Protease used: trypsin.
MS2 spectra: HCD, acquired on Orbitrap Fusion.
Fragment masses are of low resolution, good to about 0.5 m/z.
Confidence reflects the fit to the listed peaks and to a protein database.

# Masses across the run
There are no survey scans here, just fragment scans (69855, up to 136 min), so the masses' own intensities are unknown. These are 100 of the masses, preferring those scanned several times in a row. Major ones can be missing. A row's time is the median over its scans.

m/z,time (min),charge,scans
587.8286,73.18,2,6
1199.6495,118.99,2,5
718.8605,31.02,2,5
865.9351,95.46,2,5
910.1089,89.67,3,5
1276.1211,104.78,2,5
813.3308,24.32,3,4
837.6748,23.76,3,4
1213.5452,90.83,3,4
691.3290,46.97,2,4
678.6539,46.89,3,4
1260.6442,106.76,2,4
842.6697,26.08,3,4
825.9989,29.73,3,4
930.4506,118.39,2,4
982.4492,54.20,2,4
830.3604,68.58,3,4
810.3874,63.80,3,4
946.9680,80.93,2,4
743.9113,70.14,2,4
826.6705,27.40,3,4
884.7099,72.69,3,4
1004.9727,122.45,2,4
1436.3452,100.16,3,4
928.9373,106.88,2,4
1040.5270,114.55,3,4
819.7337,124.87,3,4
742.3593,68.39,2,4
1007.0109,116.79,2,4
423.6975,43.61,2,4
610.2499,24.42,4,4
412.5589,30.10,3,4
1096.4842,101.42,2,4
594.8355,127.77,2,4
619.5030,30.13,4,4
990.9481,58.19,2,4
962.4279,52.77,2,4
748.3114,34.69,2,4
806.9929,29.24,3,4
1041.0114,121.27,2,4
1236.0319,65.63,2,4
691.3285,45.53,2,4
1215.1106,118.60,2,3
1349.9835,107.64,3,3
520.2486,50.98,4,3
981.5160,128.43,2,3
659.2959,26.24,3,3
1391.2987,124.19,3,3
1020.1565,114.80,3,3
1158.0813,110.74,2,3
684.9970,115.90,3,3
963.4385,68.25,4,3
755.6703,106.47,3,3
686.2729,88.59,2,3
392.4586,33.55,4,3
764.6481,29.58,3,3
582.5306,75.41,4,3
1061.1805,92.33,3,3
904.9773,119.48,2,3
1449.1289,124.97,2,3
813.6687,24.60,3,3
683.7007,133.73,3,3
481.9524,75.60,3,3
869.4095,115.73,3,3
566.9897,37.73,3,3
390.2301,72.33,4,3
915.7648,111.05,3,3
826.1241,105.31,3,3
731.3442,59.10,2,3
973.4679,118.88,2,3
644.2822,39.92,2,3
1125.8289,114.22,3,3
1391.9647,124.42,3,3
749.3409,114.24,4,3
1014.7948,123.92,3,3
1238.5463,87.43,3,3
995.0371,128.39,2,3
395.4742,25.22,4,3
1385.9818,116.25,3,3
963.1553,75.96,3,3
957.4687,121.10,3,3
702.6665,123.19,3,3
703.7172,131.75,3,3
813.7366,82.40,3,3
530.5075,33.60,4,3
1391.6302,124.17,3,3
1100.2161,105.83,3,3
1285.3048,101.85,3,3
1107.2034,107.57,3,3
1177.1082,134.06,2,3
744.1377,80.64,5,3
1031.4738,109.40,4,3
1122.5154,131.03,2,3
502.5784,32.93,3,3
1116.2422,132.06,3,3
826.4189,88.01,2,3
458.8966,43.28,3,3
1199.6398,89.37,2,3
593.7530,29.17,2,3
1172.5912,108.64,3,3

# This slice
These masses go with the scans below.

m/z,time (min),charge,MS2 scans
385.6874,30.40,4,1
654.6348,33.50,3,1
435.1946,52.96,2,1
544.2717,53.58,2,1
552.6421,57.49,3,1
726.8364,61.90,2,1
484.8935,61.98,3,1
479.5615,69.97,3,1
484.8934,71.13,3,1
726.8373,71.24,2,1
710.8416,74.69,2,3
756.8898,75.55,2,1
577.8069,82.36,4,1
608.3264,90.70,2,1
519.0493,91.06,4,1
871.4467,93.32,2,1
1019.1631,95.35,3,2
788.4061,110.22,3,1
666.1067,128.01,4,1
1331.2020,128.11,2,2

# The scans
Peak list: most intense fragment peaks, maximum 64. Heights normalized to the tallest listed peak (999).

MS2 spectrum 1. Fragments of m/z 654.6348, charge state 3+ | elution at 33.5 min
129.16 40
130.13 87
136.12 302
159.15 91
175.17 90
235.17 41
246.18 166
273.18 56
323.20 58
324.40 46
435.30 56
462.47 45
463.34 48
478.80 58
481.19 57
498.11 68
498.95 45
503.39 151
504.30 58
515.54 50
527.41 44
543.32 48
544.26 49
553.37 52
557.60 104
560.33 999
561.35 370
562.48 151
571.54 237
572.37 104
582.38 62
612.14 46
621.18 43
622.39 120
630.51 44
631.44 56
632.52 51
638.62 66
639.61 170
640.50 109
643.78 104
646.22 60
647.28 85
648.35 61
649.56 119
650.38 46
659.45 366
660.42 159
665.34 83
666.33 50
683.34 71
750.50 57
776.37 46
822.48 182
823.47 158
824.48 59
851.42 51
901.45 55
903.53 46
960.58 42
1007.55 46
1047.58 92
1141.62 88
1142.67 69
Fragment matches: no assignments
Top candidate: no reliable match

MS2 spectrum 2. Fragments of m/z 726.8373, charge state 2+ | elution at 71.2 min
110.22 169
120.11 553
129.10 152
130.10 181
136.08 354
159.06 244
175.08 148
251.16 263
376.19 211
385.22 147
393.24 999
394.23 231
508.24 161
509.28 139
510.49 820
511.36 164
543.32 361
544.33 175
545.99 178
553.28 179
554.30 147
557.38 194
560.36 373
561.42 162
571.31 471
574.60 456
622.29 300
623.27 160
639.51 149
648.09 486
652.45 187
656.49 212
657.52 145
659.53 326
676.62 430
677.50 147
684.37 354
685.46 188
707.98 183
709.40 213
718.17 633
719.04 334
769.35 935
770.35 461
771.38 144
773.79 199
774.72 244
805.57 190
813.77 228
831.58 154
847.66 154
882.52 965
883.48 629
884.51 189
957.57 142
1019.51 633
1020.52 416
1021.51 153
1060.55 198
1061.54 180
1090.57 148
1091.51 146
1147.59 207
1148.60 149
Fragment matches: [(110.22, "H immonium"), (120.11, "F immonium"), (159.06, "b2"), (175.08, "y1"), (376.19, "y2-NH3"), (393.24, "y2"), (394.23, "y2 iso1"), (508.24, "y3"), (510.49, "y7++"), (545.99, "y8++"), (553.28, "b6-H2O"), (571.31, "b6"), (574.60, "y9++"), (622.29, "y4"), (623.27, "y4 iso1"), (648.09, "y10++"), (676.62, "y11++"), (684.37, "b7"), (685.46, "b7 iso1"), (718.17, "precursor-H2O++"), (769.35, "y5"), (770.35, "y5 iso1"), (831.58, "b8"), (882.52, "y6"), (883.48, "y6 iso1"), (1019.51, "y7"), (1020.52, "y7 iso1"), (1060.55, "b10"), (1090.57, "y8"), (1147.59, "y9"), (1148.60, "y9 iso1")]
Top candidate: TGFGAHLFNDW[+31.9898]R - 90%

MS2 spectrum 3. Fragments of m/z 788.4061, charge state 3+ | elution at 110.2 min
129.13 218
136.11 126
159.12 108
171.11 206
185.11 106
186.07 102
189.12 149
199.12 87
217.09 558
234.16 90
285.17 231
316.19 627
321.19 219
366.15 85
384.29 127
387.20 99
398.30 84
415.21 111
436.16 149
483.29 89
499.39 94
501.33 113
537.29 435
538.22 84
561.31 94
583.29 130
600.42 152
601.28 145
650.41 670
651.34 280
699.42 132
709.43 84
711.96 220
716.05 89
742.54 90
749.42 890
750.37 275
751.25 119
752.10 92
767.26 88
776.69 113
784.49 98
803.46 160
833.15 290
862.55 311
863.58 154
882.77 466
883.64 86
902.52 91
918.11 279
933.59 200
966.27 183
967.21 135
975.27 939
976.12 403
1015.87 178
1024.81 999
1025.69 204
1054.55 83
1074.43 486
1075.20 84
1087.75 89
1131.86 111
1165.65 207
Fragment matches: [(129.13, "y1-H2O"), (189.12, "a2"), (199.12, "b2-H2O"), (217.09, "b2"), (234.16, "y2"), (316.19, "b3"), (321.19, "y3"), (415.21, "b4"), (436.16, "y4"), (501.33, "a5"), (537.29, "y5"), (538.22, "y5 iso1"), (583.29, "y11++ or b6-NH3"), (650.41, "y6"), (699.42, "b7"), (711.96, "y13++"), (716.05, "b13++"), (742.54, "b14-H2O++"), (749.42, "y7"), (750.37, "y7 iso1"), (776.69, "y14++"), (784.49, "a8"), (833.15, "y15++"), (862.55, "y8"), (863.58, "y8 iso1"), (882.77, "y16++"), (918.11, "y17++"), (933.59, "y9"), (975.27, "y18++"), (1024.81, "y19++"), (1074.43, "y20++"), (1131.86, "y21++"), (1165.65, "y11")]
Top candidate: TDVVNAVLEKECEAIVLTDSSK - 90%

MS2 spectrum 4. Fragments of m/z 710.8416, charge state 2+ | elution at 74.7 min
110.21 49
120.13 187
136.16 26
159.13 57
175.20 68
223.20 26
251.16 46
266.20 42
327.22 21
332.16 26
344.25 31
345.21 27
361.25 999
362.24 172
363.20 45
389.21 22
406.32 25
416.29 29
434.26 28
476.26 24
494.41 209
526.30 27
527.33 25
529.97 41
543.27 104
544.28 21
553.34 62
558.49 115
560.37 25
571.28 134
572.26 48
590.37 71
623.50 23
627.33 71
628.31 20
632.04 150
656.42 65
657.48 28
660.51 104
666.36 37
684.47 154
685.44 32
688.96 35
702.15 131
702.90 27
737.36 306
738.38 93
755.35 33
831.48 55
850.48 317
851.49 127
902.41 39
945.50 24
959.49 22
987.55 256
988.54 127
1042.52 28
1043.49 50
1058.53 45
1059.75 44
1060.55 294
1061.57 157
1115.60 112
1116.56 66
Compared with scan 2, the neutral mass is about 31.99 Da lighter. Shared peaks include scan 2's b6, b7, b8, b10 and y1. Shifted by that mass: scan 2's y2 to 361.25, y3 to 476.26, y4 to 590.37, y5 to 737.36, y6 to 850.48.
Fragment matches: [(110.21, "H immonium"), (120.13, "F immonium"), (175.20, "y1"), (344.25, "y2-NH3"), (361.25, "y2"), (362.24, "y2 iso1"), (363.20, "b4"), (406.32, "a5"), (416.29, "b5-H2O"), (434.26, "b5"), (476.26, "y3"), (494.41, "y7++"), (529.97, "y8++"), (543.27, "a6"), (553.34, "b6-H2O"), (558.49, "y9++"), (571.28, "b6"), (590.37, "y4"), (632.04, "y10++"), (656.42, "a7"), (660.51, "y11++"), (666.36, "b7-H2O"), (684.47, "b7"), (685.44, "b7 iso1"), (702.15, "precursor-H2O++"), (737.36, "y5"), (738.38, "y5 iso1"), (831.48, "b8"), (850.48, "y6"), (851.49, "y6 iso1"), (945.50, "b9"), (987.55, "y7"), (988.54, "y7 iso1"), (1042.52, "b10-H2O"), (1043.49, "b10-NH3"), (1058.53, "y8"), (1060.55, "b10"), (1061.57, "b10 iso1"), (1115.60, "y9"), (1116.56, "y9 iso1")]
Top candidate: TGFGAHLFNDWR - 99%

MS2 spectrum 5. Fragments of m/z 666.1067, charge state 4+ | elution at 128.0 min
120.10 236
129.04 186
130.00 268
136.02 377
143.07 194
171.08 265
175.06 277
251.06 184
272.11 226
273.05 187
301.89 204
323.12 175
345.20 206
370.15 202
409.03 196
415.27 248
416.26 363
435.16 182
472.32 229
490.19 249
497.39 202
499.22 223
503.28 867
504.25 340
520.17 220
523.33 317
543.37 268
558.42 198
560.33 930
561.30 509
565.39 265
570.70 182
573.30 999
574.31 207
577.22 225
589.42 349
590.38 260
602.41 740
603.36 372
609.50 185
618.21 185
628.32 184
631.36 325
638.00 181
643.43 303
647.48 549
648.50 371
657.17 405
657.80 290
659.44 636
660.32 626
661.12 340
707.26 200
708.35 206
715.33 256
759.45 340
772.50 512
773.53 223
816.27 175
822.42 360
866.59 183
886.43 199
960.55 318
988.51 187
Fragment matches: [(120.10, "F immonium"), (129.04, "a2"), (175.06, "y1"), (272.11, "b3"), (301.89, "y6++"), (345.20, "y3"), (416.26, "y4"), (490.19, "b5"), (503.28, "y5"), (504.25, "y5 iso1"), (589.42, "b6"), (602.41, "y6"), (603.36, "y6 iso1"), (659.44, "y14++"), (715.33, "y7"), (759.45, "b8"), (772.50, "y8"), (773.53, "y8 iso1"), (866.59, "y18++"), (960.55, "y10")]
Top candidate: VGDFAVAVGNPFGLGQTATSGIVSALGR - 99%

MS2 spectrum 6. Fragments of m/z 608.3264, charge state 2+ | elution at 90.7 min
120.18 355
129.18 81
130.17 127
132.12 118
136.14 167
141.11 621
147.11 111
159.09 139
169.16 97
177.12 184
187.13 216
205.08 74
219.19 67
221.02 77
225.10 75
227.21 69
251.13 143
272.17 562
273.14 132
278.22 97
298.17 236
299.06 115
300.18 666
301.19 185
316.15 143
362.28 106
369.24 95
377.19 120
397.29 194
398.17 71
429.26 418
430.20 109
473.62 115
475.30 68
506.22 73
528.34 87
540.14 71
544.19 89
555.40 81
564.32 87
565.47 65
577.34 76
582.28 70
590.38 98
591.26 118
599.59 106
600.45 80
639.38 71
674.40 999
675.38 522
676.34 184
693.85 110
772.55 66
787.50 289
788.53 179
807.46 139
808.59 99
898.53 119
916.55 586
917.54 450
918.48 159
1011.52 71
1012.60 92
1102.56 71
Fragment matches: [(129.18, "y1-H2O"), (130.17, "y1-NH3"), (147.11, "y1"), (159.09, "W immonium"), (272.17, "a2"), (278.22, "y2"), (300.18, "b2"), (377.19, "y3"), (429.26, "b3"), (430.20, "b3 iso1"), (506.22, "y4"), (577.34, "y5"), (599.59, "precursor-H2O++"), (639.38, "b5"), (674.40, "y6"), (675.38, "y6 iso1"), (787.50, "y7"), (788.53, "y7 iso1"), (898.53, "y8-H2O"), (916.55, "y8"), (1102.56, "y9")]
Top candidate: LWEIPAEVMK - 99%

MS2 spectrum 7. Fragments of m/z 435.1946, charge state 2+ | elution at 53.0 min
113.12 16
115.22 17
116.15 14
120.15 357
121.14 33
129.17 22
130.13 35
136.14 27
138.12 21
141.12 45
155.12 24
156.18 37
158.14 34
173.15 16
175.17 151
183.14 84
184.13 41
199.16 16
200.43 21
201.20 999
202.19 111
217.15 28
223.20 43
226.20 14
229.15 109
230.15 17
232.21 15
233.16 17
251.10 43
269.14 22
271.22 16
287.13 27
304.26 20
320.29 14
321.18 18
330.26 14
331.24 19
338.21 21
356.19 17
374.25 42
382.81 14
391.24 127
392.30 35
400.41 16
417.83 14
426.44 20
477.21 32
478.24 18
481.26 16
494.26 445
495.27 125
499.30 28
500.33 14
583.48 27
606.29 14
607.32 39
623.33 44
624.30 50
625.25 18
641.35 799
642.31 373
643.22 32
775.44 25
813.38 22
Fragment matches: [(120.15, "F immonium"), (158.14, "y1-NH3"), (175.17, "y1"), (201.20, "a2"), (229.15, "b2"), (287.13, "y2-NH3"), (304.26, "y2"), (374.25, "y3-NH3"), (391.24, "y3"), (392.30, "y3 iso1"), (477.21, "y4-NH3"), (494.26, "y4"), (495.27, "y4 iso1"), (623.33, "y5-H2O"), (624.30, "y5-NH3"), (625.25, "y5-NH3 iso1"), (641.35, "y5"), (642.31, "y5 iso1")]
Top candidate: DLFCSER - 90%

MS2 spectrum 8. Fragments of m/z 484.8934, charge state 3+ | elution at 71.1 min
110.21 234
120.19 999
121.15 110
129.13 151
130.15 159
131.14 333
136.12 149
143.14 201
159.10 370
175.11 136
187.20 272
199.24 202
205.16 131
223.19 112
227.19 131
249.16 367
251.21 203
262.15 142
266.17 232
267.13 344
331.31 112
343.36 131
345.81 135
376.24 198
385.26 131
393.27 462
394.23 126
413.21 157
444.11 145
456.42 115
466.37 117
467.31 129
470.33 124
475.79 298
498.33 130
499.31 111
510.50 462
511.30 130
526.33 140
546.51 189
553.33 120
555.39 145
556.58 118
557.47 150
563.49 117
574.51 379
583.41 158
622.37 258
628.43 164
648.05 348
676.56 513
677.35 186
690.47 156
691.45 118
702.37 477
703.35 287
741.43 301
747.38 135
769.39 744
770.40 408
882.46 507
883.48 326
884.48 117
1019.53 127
The same neutral mass as scan 2, in a different charge state and at about the same time. Recurring here: that scan's y4, y5, y6, y7, y7++, y9++, y10++ and y11++.
Fragment matches: [(110.21, "H immonium"), (120.19, "F immonium"), (131.14, "a2"), (159.10, "b2"), (175.11, "y1"), (376.24, "y2-NH3"), (385.26, "y5++"), (393.27, "y2"), (394.23, "y2 iso1"), (510.50, "y7++"), (553.33, "b6-H2O"), (574.51, "y9++"), (622.37, "y4"), (648.05, "y10++"), (676.56, "y11++"), (769.39, "y5"), (770.40, "y5 iso1"), (882.46, "y6"), (883.48, "y6 iso1"), (1019.53, "y7")]
Top candidate: TGFGAHLFNDW[+31.9898]R - 90%

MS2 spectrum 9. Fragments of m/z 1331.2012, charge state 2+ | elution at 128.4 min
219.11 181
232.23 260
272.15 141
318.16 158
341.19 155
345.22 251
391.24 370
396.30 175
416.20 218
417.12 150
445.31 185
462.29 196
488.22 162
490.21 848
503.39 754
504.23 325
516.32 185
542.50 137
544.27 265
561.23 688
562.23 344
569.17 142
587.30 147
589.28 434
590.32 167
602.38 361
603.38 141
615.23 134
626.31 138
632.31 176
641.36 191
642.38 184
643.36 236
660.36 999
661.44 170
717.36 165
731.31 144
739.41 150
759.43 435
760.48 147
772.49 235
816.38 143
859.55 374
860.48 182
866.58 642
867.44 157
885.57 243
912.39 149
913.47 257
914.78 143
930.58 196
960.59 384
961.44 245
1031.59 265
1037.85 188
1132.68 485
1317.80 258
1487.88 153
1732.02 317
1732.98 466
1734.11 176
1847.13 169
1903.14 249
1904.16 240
The same neutral mass as scan 5, at another charge and at about the same time. Shared peaks include that scan's b8, y3, y4, y5, y6, y8, y10 and y18++.
Fragment matches: [(232.23, "y2"), (272.15, "b3"), (345.22, "y3"), (391.24, "a4"), (416.20, "y4"), (462.29, "a5"), (490.21, "b5"), (503.39, "y5"), (504.23, "y5 iso1"), (589.28, "b6"), (590.32, "b6 iso1"), (602.38, "y6"), (603.38, "y6 iso1"), (632.31, "a7"), (643.36, "b7-NH3"), (660.36, "b7"), (661.44, "b7 iso1"), (759.43, "b8"), (760.48, "b8 iso1"), (772.49, "y8"), (816.38, "b9"), (859.55, "y9"), (860.48, "y9 iso1"), (866.58, "y18++"), (912.39, "b10-H2O"), (913.47, "b10-NH3"), (914.78, "y19-H2O++"), (930.58, "b10"), (960.59, "y10"), (961.44, "y10 iso1"), (1031.59, "y11"), (1132.68, "y12"), (1317.80, "y14"), (1487.88, "y16"), (1732.02, "y18"), (1903.14, "y20"), (1904.16, "y20 iso1")]
Top candidate: VGDFAVAVGNPFGLGQTATSGIVSALGR - 99%

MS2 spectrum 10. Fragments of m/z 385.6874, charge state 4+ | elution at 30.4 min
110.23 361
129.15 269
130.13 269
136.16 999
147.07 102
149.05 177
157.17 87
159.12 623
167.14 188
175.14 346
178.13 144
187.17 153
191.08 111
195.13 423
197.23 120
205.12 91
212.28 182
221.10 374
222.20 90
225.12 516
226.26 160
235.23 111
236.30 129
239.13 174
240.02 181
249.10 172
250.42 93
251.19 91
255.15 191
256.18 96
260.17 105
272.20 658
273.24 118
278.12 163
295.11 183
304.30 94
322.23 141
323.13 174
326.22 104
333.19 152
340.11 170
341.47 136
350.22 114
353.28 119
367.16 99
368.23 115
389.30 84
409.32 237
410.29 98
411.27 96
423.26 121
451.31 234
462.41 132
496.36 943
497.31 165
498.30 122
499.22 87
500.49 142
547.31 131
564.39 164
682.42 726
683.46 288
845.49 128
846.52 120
Fragment matches: [(110.23, "H immonium"), (136.16, "Y immonium"), (157.17, "y1-H2O"), (159.12, "W immonium"), (175.14, "y1"), (272.20, "y2"), (326.22, "b3"), (409.32, "y3"), (423.26, "y6++"), (496.36, "y4"), (497.31, "y4 iso1"), (682.42, "y5"), (845.49, "y6")]
Top candidate: MGHQQLYWSHPR - 99%

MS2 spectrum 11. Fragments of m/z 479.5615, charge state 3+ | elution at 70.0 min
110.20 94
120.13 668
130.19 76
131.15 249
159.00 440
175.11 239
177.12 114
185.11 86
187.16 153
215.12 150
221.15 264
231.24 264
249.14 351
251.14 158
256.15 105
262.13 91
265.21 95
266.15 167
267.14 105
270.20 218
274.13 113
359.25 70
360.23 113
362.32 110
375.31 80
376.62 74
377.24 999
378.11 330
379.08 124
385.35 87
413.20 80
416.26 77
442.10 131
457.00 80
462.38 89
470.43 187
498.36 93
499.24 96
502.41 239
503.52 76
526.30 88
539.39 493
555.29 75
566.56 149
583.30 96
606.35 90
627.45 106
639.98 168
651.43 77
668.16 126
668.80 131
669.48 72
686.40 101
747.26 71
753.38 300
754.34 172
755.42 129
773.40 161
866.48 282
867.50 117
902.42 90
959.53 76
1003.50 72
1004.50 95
Against scan 4, this peptide measures about 15.99 Da heavier. Recurring here: scan 4's y1. Shifted by that mass: that scan's y2 to 377.24, y4 to 606.35, y5 to 753.38, y6 to 866.48, y7 to 1003.50.
Fragment matches: [(110.20, "H immonium"), (120.13, "F immonium"), (131.15, "a2"), (159.00, "b2"), (175.11, "y1"), (359.25, "y2-H2O"), (360.23, "y2-NH3"), (377.24, "y2"), (378.11, "y2 iso1"), (502.41, "y7++"), (566.56, "y9++"), (606.35, "y4"), (639.98, "y10++"), (753.38, "y5"), (754.34, "y5 iso1"), (866.48, "y6"), (867.50, "y6 iso1"), (1003.50, "y7")]
Top candidate: TGFGAHLFNDW[+15.9949]R - 75%

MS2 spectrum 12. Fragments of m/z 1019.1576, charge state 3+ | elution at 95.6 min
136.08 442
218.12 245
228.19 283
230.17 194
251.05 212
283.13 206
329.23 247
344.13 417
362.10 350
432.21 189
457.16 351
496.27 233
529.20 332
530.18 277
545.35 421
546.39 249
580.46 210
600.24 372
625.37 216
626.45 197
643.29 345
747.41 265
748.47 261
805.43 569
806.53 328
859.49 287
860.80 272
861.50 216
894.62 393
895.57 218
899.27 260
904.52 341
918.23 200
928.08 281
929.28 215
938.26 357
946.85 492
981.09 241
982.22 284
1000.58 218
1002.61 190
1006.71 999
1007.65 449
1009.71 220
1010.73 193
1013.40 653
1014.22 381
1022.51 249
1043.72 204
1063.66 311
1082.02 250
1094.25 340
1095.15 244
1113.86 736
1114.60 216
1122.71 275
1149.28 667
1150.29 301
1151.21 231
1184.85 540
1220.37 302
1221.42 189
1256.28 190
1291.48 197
Fragment matches: [(218.12, "b2"), (344.13, "b4-H2O"), (362.10, "b4"), (432.21, "y3"), (545.35, "y4"), (580.46, "y9++"), (747.41, "y6"), (861.50, "y24+++"), (894.62, "y7"), (895.57, "y7 iso1"), (928.08, "y26+++"), (938.26, "y16++"), (946.85, "y27+++"), (1006.71, "y17++"), (1013.40, "precursor-H2O+++"), (1022.51, "y8"), (1082.02, "b22++"), (1113.86, "y19++"), (1149.28, "y20++"), (1184.85, "y21++"), (1220.37, "y22++"), (1291.48, "y24++")]
Top candidate: NCGSLAAAAATLHQTQSALSHQFSDLEQR - 90%

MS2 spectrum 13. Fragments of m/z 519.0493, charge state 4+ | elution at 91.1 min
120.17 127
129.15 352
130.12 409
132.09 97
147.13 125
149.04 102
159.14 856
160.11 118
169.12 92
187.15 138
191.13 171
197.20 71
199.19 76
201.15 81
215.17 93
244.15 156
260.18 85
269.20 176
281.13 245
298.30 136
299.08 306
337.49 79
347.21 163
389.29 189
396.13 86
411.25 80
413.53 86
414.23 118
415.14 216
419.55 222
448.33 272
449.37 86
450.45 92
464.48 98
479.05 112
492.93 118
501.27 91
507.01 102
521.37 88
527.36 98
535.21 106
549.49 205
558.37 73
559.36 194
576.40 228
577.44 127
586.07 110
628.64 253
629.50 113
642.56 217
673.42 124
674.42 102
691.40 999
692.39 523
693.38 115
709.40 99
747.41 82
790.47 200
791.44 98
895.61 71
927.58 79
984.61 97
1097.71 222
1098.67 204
Fragment matches: [(120.17, "F immonium"), (129.15, "y1-H2O"), (147.13, "y1"), (159.14, "W immonium"), (260.18, "y2"), (347.21, "y3"), (389.29, "b3"), (448.33, "y4"), (449.37, "y4 iso1"), (464.48, "b8++"), (549.49, "b10++"), (558.37, "y5-H2O"), (559.36, "y5-NH3"), (576.40, "y5"), (642.56, "b11++"), (673.42, "y6-H2O"), (691.40, "y6"), (692.39, "y6 iso1"), (790.47, "y7"), (791.44, "y7 iso1"), (927.58, "b8"), (1097.71, "b10")]
Top candidate: KFIKPAELLGWVDQTSLK - 99%

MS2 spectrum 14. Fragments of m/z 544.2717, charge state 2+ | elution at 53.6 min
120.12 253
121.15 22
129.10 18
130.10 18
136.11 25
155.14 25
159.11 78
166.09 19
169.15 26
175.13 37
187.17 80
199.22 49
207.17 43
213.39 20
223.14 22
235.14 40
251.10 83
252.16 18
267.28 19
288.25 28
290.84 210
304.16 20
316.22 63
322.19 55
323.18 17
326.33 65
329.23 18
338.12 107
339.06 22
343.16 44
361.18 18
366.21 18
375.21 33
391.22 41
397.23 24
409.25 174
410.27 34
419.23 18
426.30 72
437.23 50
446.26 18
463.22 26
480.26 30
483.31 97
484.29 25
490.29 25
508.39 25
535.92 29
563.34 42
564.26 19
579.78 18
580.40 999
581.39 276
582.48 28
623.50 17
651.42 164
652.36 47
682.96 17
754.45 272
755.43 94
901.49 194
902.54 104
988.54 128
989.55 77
Fragment matches: [(120.12, "F immonium"), (159.11, "a2"), (169.15, "b2-H2O"), (175.13, "y1"), (187.17, "b2"), (290.84, "y6++"), (316.22, "b3-H2O"), (326.33, "y7++"), (329.23, "y3"), (409.25, "a4 or y4-NH3"), (419.23, "b4-H2O"), (426.30, "y4"), (437.23, "b4"), (480.26, "a5"), (483.31, "y5"), (484.29, "y5 iso1"), (490.29, "b5-H2O"), (508.39, "b5"), (563.34, "y6-NH3"), (564.26, "y6-NH3 iso1"), (580.40, "y6"), (581.39, "y6 iso1"), (651.42, "y7"), (652.36, "y7 iso1"), (754.45, "y8"), (755.43, "y8 iso1"), (901.49, "y9"), (902.54, "y9 iso1"), (988.54, "y10"), (989.55, "y10 iso1")]
Top candidate: VSFCAPGPPGR - 90%

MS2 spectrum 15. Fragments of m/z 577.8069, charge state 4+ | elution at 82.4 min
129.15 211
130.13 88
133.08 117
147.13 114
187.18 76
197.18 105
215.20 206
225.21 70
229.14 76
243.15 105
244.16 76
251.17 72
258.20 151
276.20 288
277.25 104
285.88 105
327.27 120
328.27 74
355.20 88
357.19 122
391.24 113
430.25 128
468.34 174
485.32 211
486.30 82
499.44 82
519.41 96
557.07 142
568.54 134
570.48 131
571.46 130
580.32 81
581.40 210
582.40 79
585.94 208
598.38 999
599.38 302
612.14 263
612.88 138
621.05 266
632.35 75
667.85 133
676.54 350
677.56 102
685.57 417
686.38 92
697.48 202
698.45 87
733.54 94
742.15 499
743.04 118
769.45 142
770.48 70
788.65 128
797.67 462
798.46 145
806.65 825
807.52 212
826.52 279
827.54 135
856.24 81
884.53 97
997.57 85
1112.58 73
Fragment matches: [(129.15, "y1-H2O"), (147.13, "y1"), (187.18, "y3-H2O++"), (225.21, "b2-NH3"), (243.15, "b4++"), (251.17, "y4-H2O++"), (258.20, "y2-H2O"), (276.20, "y2"), (391.24, "y3"), (485.32, "b4"), (486.30, "b4 iso1"), (499.44, "y8++"), (519.41, "y4"), (557.07, "y9++"), (580.32, "b5-H2O"), (581.40, "b5-NH3"), (582.40, "b5-NH3 iso1"), (598.38, "b5"), (599.38, "b5 iso1"), (621.05, "y10++"), (632.35, "y5"), (676.54, "y11-H2O++"), (685.57, "y11++"), (697.48, "b6"), (698.45, "b6 iso1"), (742.15, "y12++"), (769.45, "y6"), (797.67, "y13-H2O++"), (806.65, "y13++"), (826.52, "b7"), (827.54, "b7 iso1"), (856.24, "y14++"), (884.53, "y7"), (997.57, "y8"), (1112.58, "y9")]
Top candidate: KLENIVELEQDLDHLKDEK - 99%

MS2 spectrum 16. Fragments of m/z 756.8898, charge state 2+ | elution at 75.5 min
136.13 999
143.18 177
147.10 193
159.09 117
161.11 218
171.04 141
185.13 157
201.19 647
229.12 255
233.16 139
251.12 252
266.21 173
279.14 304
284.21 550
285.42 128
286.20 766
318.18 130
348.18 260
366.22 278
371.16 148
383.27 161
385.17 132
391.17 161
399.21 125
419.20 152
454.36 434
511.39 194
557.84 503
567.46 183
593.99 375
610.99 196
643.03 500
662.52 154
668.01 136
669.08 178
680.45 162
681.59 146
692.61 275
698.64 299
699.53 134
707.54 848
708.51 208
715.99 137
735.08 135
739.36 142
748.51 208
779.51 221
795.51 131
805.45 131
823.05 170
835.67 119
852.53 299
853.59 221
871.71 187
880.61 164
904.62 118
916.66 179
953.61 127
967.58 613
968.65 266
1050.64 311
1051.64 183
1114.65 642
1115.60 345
Fragment matches: [(147.10, "y1"), (201.19, "a2"), (229.12, "b2"), (266.21, "y2-H2O"), (284.21, "y2"), (286.20, "b3"), (366.22, "y3-NH3"), (383.27, "y3"), (399.21, "b4"), (454.36, "y4"), (557.84, "y10++"), (567.46, "y5"), (643.03, "y12++"), (662.52, "y6-H2O"), (680.45, "y6"), (795.51, "y7"), (852.53, "y8"), (967.58, "y9"), (968.65, "y9 iso1"), (1114.65, "y10"), (1115.60, "y10 iso1")]
Top candidate: DIGIM[+15.9949]DGDLLAVHK - 99%

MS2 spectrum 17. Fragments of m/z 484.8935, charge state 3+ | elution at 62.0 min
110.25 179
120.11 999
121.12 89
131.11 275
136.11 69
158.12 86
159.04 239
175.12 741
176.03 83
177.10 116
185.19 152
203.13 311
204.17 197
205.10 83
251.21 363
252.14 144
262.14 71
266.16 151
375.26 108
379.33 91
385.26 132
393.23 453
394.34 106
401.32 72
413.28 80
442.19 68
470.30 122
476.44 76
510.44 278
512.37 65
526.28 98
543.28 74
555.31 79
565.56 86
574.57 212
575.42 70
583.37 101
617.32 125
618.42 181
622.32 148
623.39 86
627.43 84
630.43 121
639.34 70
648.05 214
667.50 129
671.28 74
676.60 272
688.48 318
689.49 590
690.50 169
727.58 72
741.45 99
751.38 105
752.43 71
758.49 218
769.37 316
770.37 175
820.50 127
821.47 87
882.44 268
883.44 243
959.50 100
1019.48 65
Same precursor as scan 8, but 9 min earlier. Recurring here: that scan's y5, y5++, y6, y7, y7++, y9++, y10++ and y11++.
Fragment matches: [(110.25, "H immonium"), (120.11, "F immonium"), (131.11, "a2"), (158.12, "y1-NH3"), (159.04, "b2"), (175.12, "y1"), (375.26, "y2-H2O"), (385.26, "y5++"), (393.23, "y2"), (394.34, "y2 iso1"), (510.44, "y7++"), (574.57, "y9++"), (622.32, "y4"), (648.05, "y10++"), (667.50, "y11-H2O++"), (676.60, "y11++"), (751.38, "y5-H2O"), (769.37, "y5"), (770.37, "y5 iso1"), (882.44, "y6"), (1019.48, "y7")]
Top candidate: TGFGAHLFNDW[+31.9898]R - 90%

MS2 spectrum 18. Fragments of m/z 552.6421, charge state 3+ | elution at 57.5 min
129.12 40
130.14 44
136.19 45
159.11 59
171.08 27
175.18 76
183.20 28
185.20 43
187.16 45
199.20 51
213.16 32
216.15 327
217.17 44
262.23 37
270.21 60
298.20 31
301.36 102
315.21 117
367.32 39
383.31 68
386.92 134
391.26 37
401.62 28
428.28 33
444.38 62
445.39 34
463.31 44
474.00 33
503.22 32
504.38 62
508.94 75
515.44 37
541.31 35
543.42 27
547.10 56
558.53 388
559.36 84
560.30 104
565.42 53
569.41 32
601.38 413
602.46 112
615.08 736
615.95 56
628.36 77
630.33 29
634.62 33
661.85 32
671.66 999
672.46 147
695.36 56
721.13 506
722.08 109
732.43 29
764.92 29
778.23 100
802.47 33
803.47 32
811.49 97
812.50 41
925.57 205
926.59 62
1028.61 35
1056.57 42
Fragment matches: [(175.18, "y1"), (199.20, "b2-NH3"), (216.15, "b2"), (298.20, "b3-NH3"), (315.21, "b3"), (386.92, "y6++"), (428.28, "b4"), (508.94, "y8++"), (515.44, "y4"), (541.31, "b5"), (558.53, "y9++"), (615.08, "y10++"), (671.66, "y11++"), (721.13, "y12++"), (778.23, "y13++")]
Top candidate: TNVLIVEDEQAIRR - 99%

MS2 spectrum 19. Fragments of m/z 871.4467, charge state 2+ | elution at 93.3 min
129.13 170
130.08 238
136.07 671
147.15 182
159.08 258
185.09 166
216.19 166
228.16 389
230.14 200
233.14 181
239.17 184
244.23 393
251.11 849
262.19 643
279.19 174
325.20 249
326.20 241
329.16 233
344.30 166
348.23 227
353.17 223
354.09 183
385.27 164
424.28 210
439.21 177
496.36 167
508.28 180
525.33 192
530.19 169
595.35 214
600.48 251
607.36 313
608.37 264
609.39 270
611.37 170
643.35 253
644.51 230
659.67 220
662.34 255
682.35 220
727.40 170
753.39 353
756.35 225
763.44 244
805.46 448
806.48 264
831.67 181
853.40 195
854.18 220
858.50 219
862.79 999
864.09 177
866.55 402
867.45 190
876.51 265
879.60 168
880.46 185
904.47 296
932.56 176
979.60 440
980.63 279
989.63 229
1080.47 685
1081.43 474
Fragment matches: [(244.23, "y2-H2O"), (262.19, "y2"), (325.20, "a4"), (353.17, "b4"), (424.28, "b5"), (508.28, "b6-NH3"), (525.33, "b6"), (595.35, "y5"), (609.39, "y11++"), (662.34, "b7"), (682.35, "y6"), (753.39, "y7"), (763.44, "b8"), (858.50, "b9-H2O"), (862.79, "precursor-H2O++"), (866.55, "y8"), (867.45, "y8 iso1"), (876.51, "b9"), (979.60, "y9"), (980.63, "y9 iso1"), (989.63, "b10"), (1080.47, "y10"), (1081.43, "y10 iso1")]
Top candidate: [-17.0265]-QAGIATHTLIASAFDSR - 99%

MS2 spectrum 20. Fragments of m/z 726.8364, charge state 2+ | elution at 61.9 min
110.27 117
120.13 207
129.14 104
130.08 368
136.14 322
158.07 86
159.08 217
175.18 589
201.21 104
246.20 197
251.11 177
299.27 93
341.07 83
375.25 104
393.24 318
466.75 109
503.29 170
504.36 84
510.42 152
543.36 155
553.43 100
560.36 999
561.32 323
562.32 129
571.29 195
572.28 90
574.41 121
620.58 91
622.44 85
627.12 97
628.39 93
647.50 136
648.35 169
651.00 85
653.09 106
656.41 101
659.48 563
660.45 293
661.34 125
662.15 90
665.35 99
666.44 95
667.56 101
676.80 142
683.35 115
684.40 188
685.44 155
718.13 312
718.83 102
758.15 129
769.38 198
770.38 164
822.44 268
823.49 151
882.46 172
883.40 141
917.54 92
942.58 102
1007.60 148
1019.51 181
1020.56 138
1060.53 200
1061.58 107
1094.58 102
The same neutral mass as scan 8, at another charge, but 9 min earlier. Shared peaks include that scan's y1, y2, y4, y5, y6, y7, y7++ and y9++.
Fragment matches: [(120.13, "F immonium"), (159.08, "b2"), (175.18, "y1"), (375.25, "y2-H2O"), (393.24, "y2"), (510.42, "y7++"), (571.29, "b6"), (572.28, "b6 iso1"), (574.41, "y9++"), (622.44, "y4"), (656.41, "a7"), (684.40, "b7"), (718.13, "precursor-H2O++"), (769.38, "y5"), (882.46, "y6"), (917.54, "a9"), (1019.51, "y7"), (1020.56, "y7 iso1"), (1060.53, "b10"), (1061.58, "b10 iso1")]
Top candidate: TGFGAHLFNDW[+31.9898]R - 90%

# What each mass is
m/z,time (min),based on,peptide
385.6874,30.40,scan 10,MGHQQLYWSHPR
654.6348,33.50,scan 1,unknown
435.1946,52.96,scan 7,DLFCSER
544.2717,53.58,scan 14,VSFCAPGPPGR
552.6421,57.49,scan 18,TNVLIVEDEQAIRR
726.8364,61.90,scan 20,TGFGAHLFNDW[+31.9898]R
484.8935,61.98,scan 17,TGFGAHLFNDW[+31.9898]R
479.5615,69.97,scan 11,TGFGAHLFNDW[+15.9949]R (uncertain)
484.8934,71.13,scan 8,TGFGAHLFNDW[+31.9898]R
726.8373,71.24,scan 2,TGFGAHLFNDW[+31.9898]R
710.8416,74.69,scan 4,TGFGAHLFNDWR
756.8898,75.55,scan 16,DIGIM[+15.9949]DGDLLAVHK
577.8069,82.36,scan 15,KLENIVELEQDLDHLKDEK
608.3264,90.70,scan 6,LWEIPAEVMK
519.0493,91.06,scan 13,KFIKPAELLGWVDQTSLK
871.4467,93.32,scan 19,[-17.0265]-QAGIATHTLIASAFDSR
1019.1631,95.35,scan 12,NCGSLAAAAATLHQTQSALSHQFSDLEQR
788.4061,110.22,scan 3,TDVVNAVLEKECEAIVLTDSSK
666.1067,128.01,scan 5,VGDFAVAVGNPFGLGQTATSGIVSALGR
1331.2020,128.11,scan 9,VGDFAVAVGNPFGLGQTATSGIVSALGR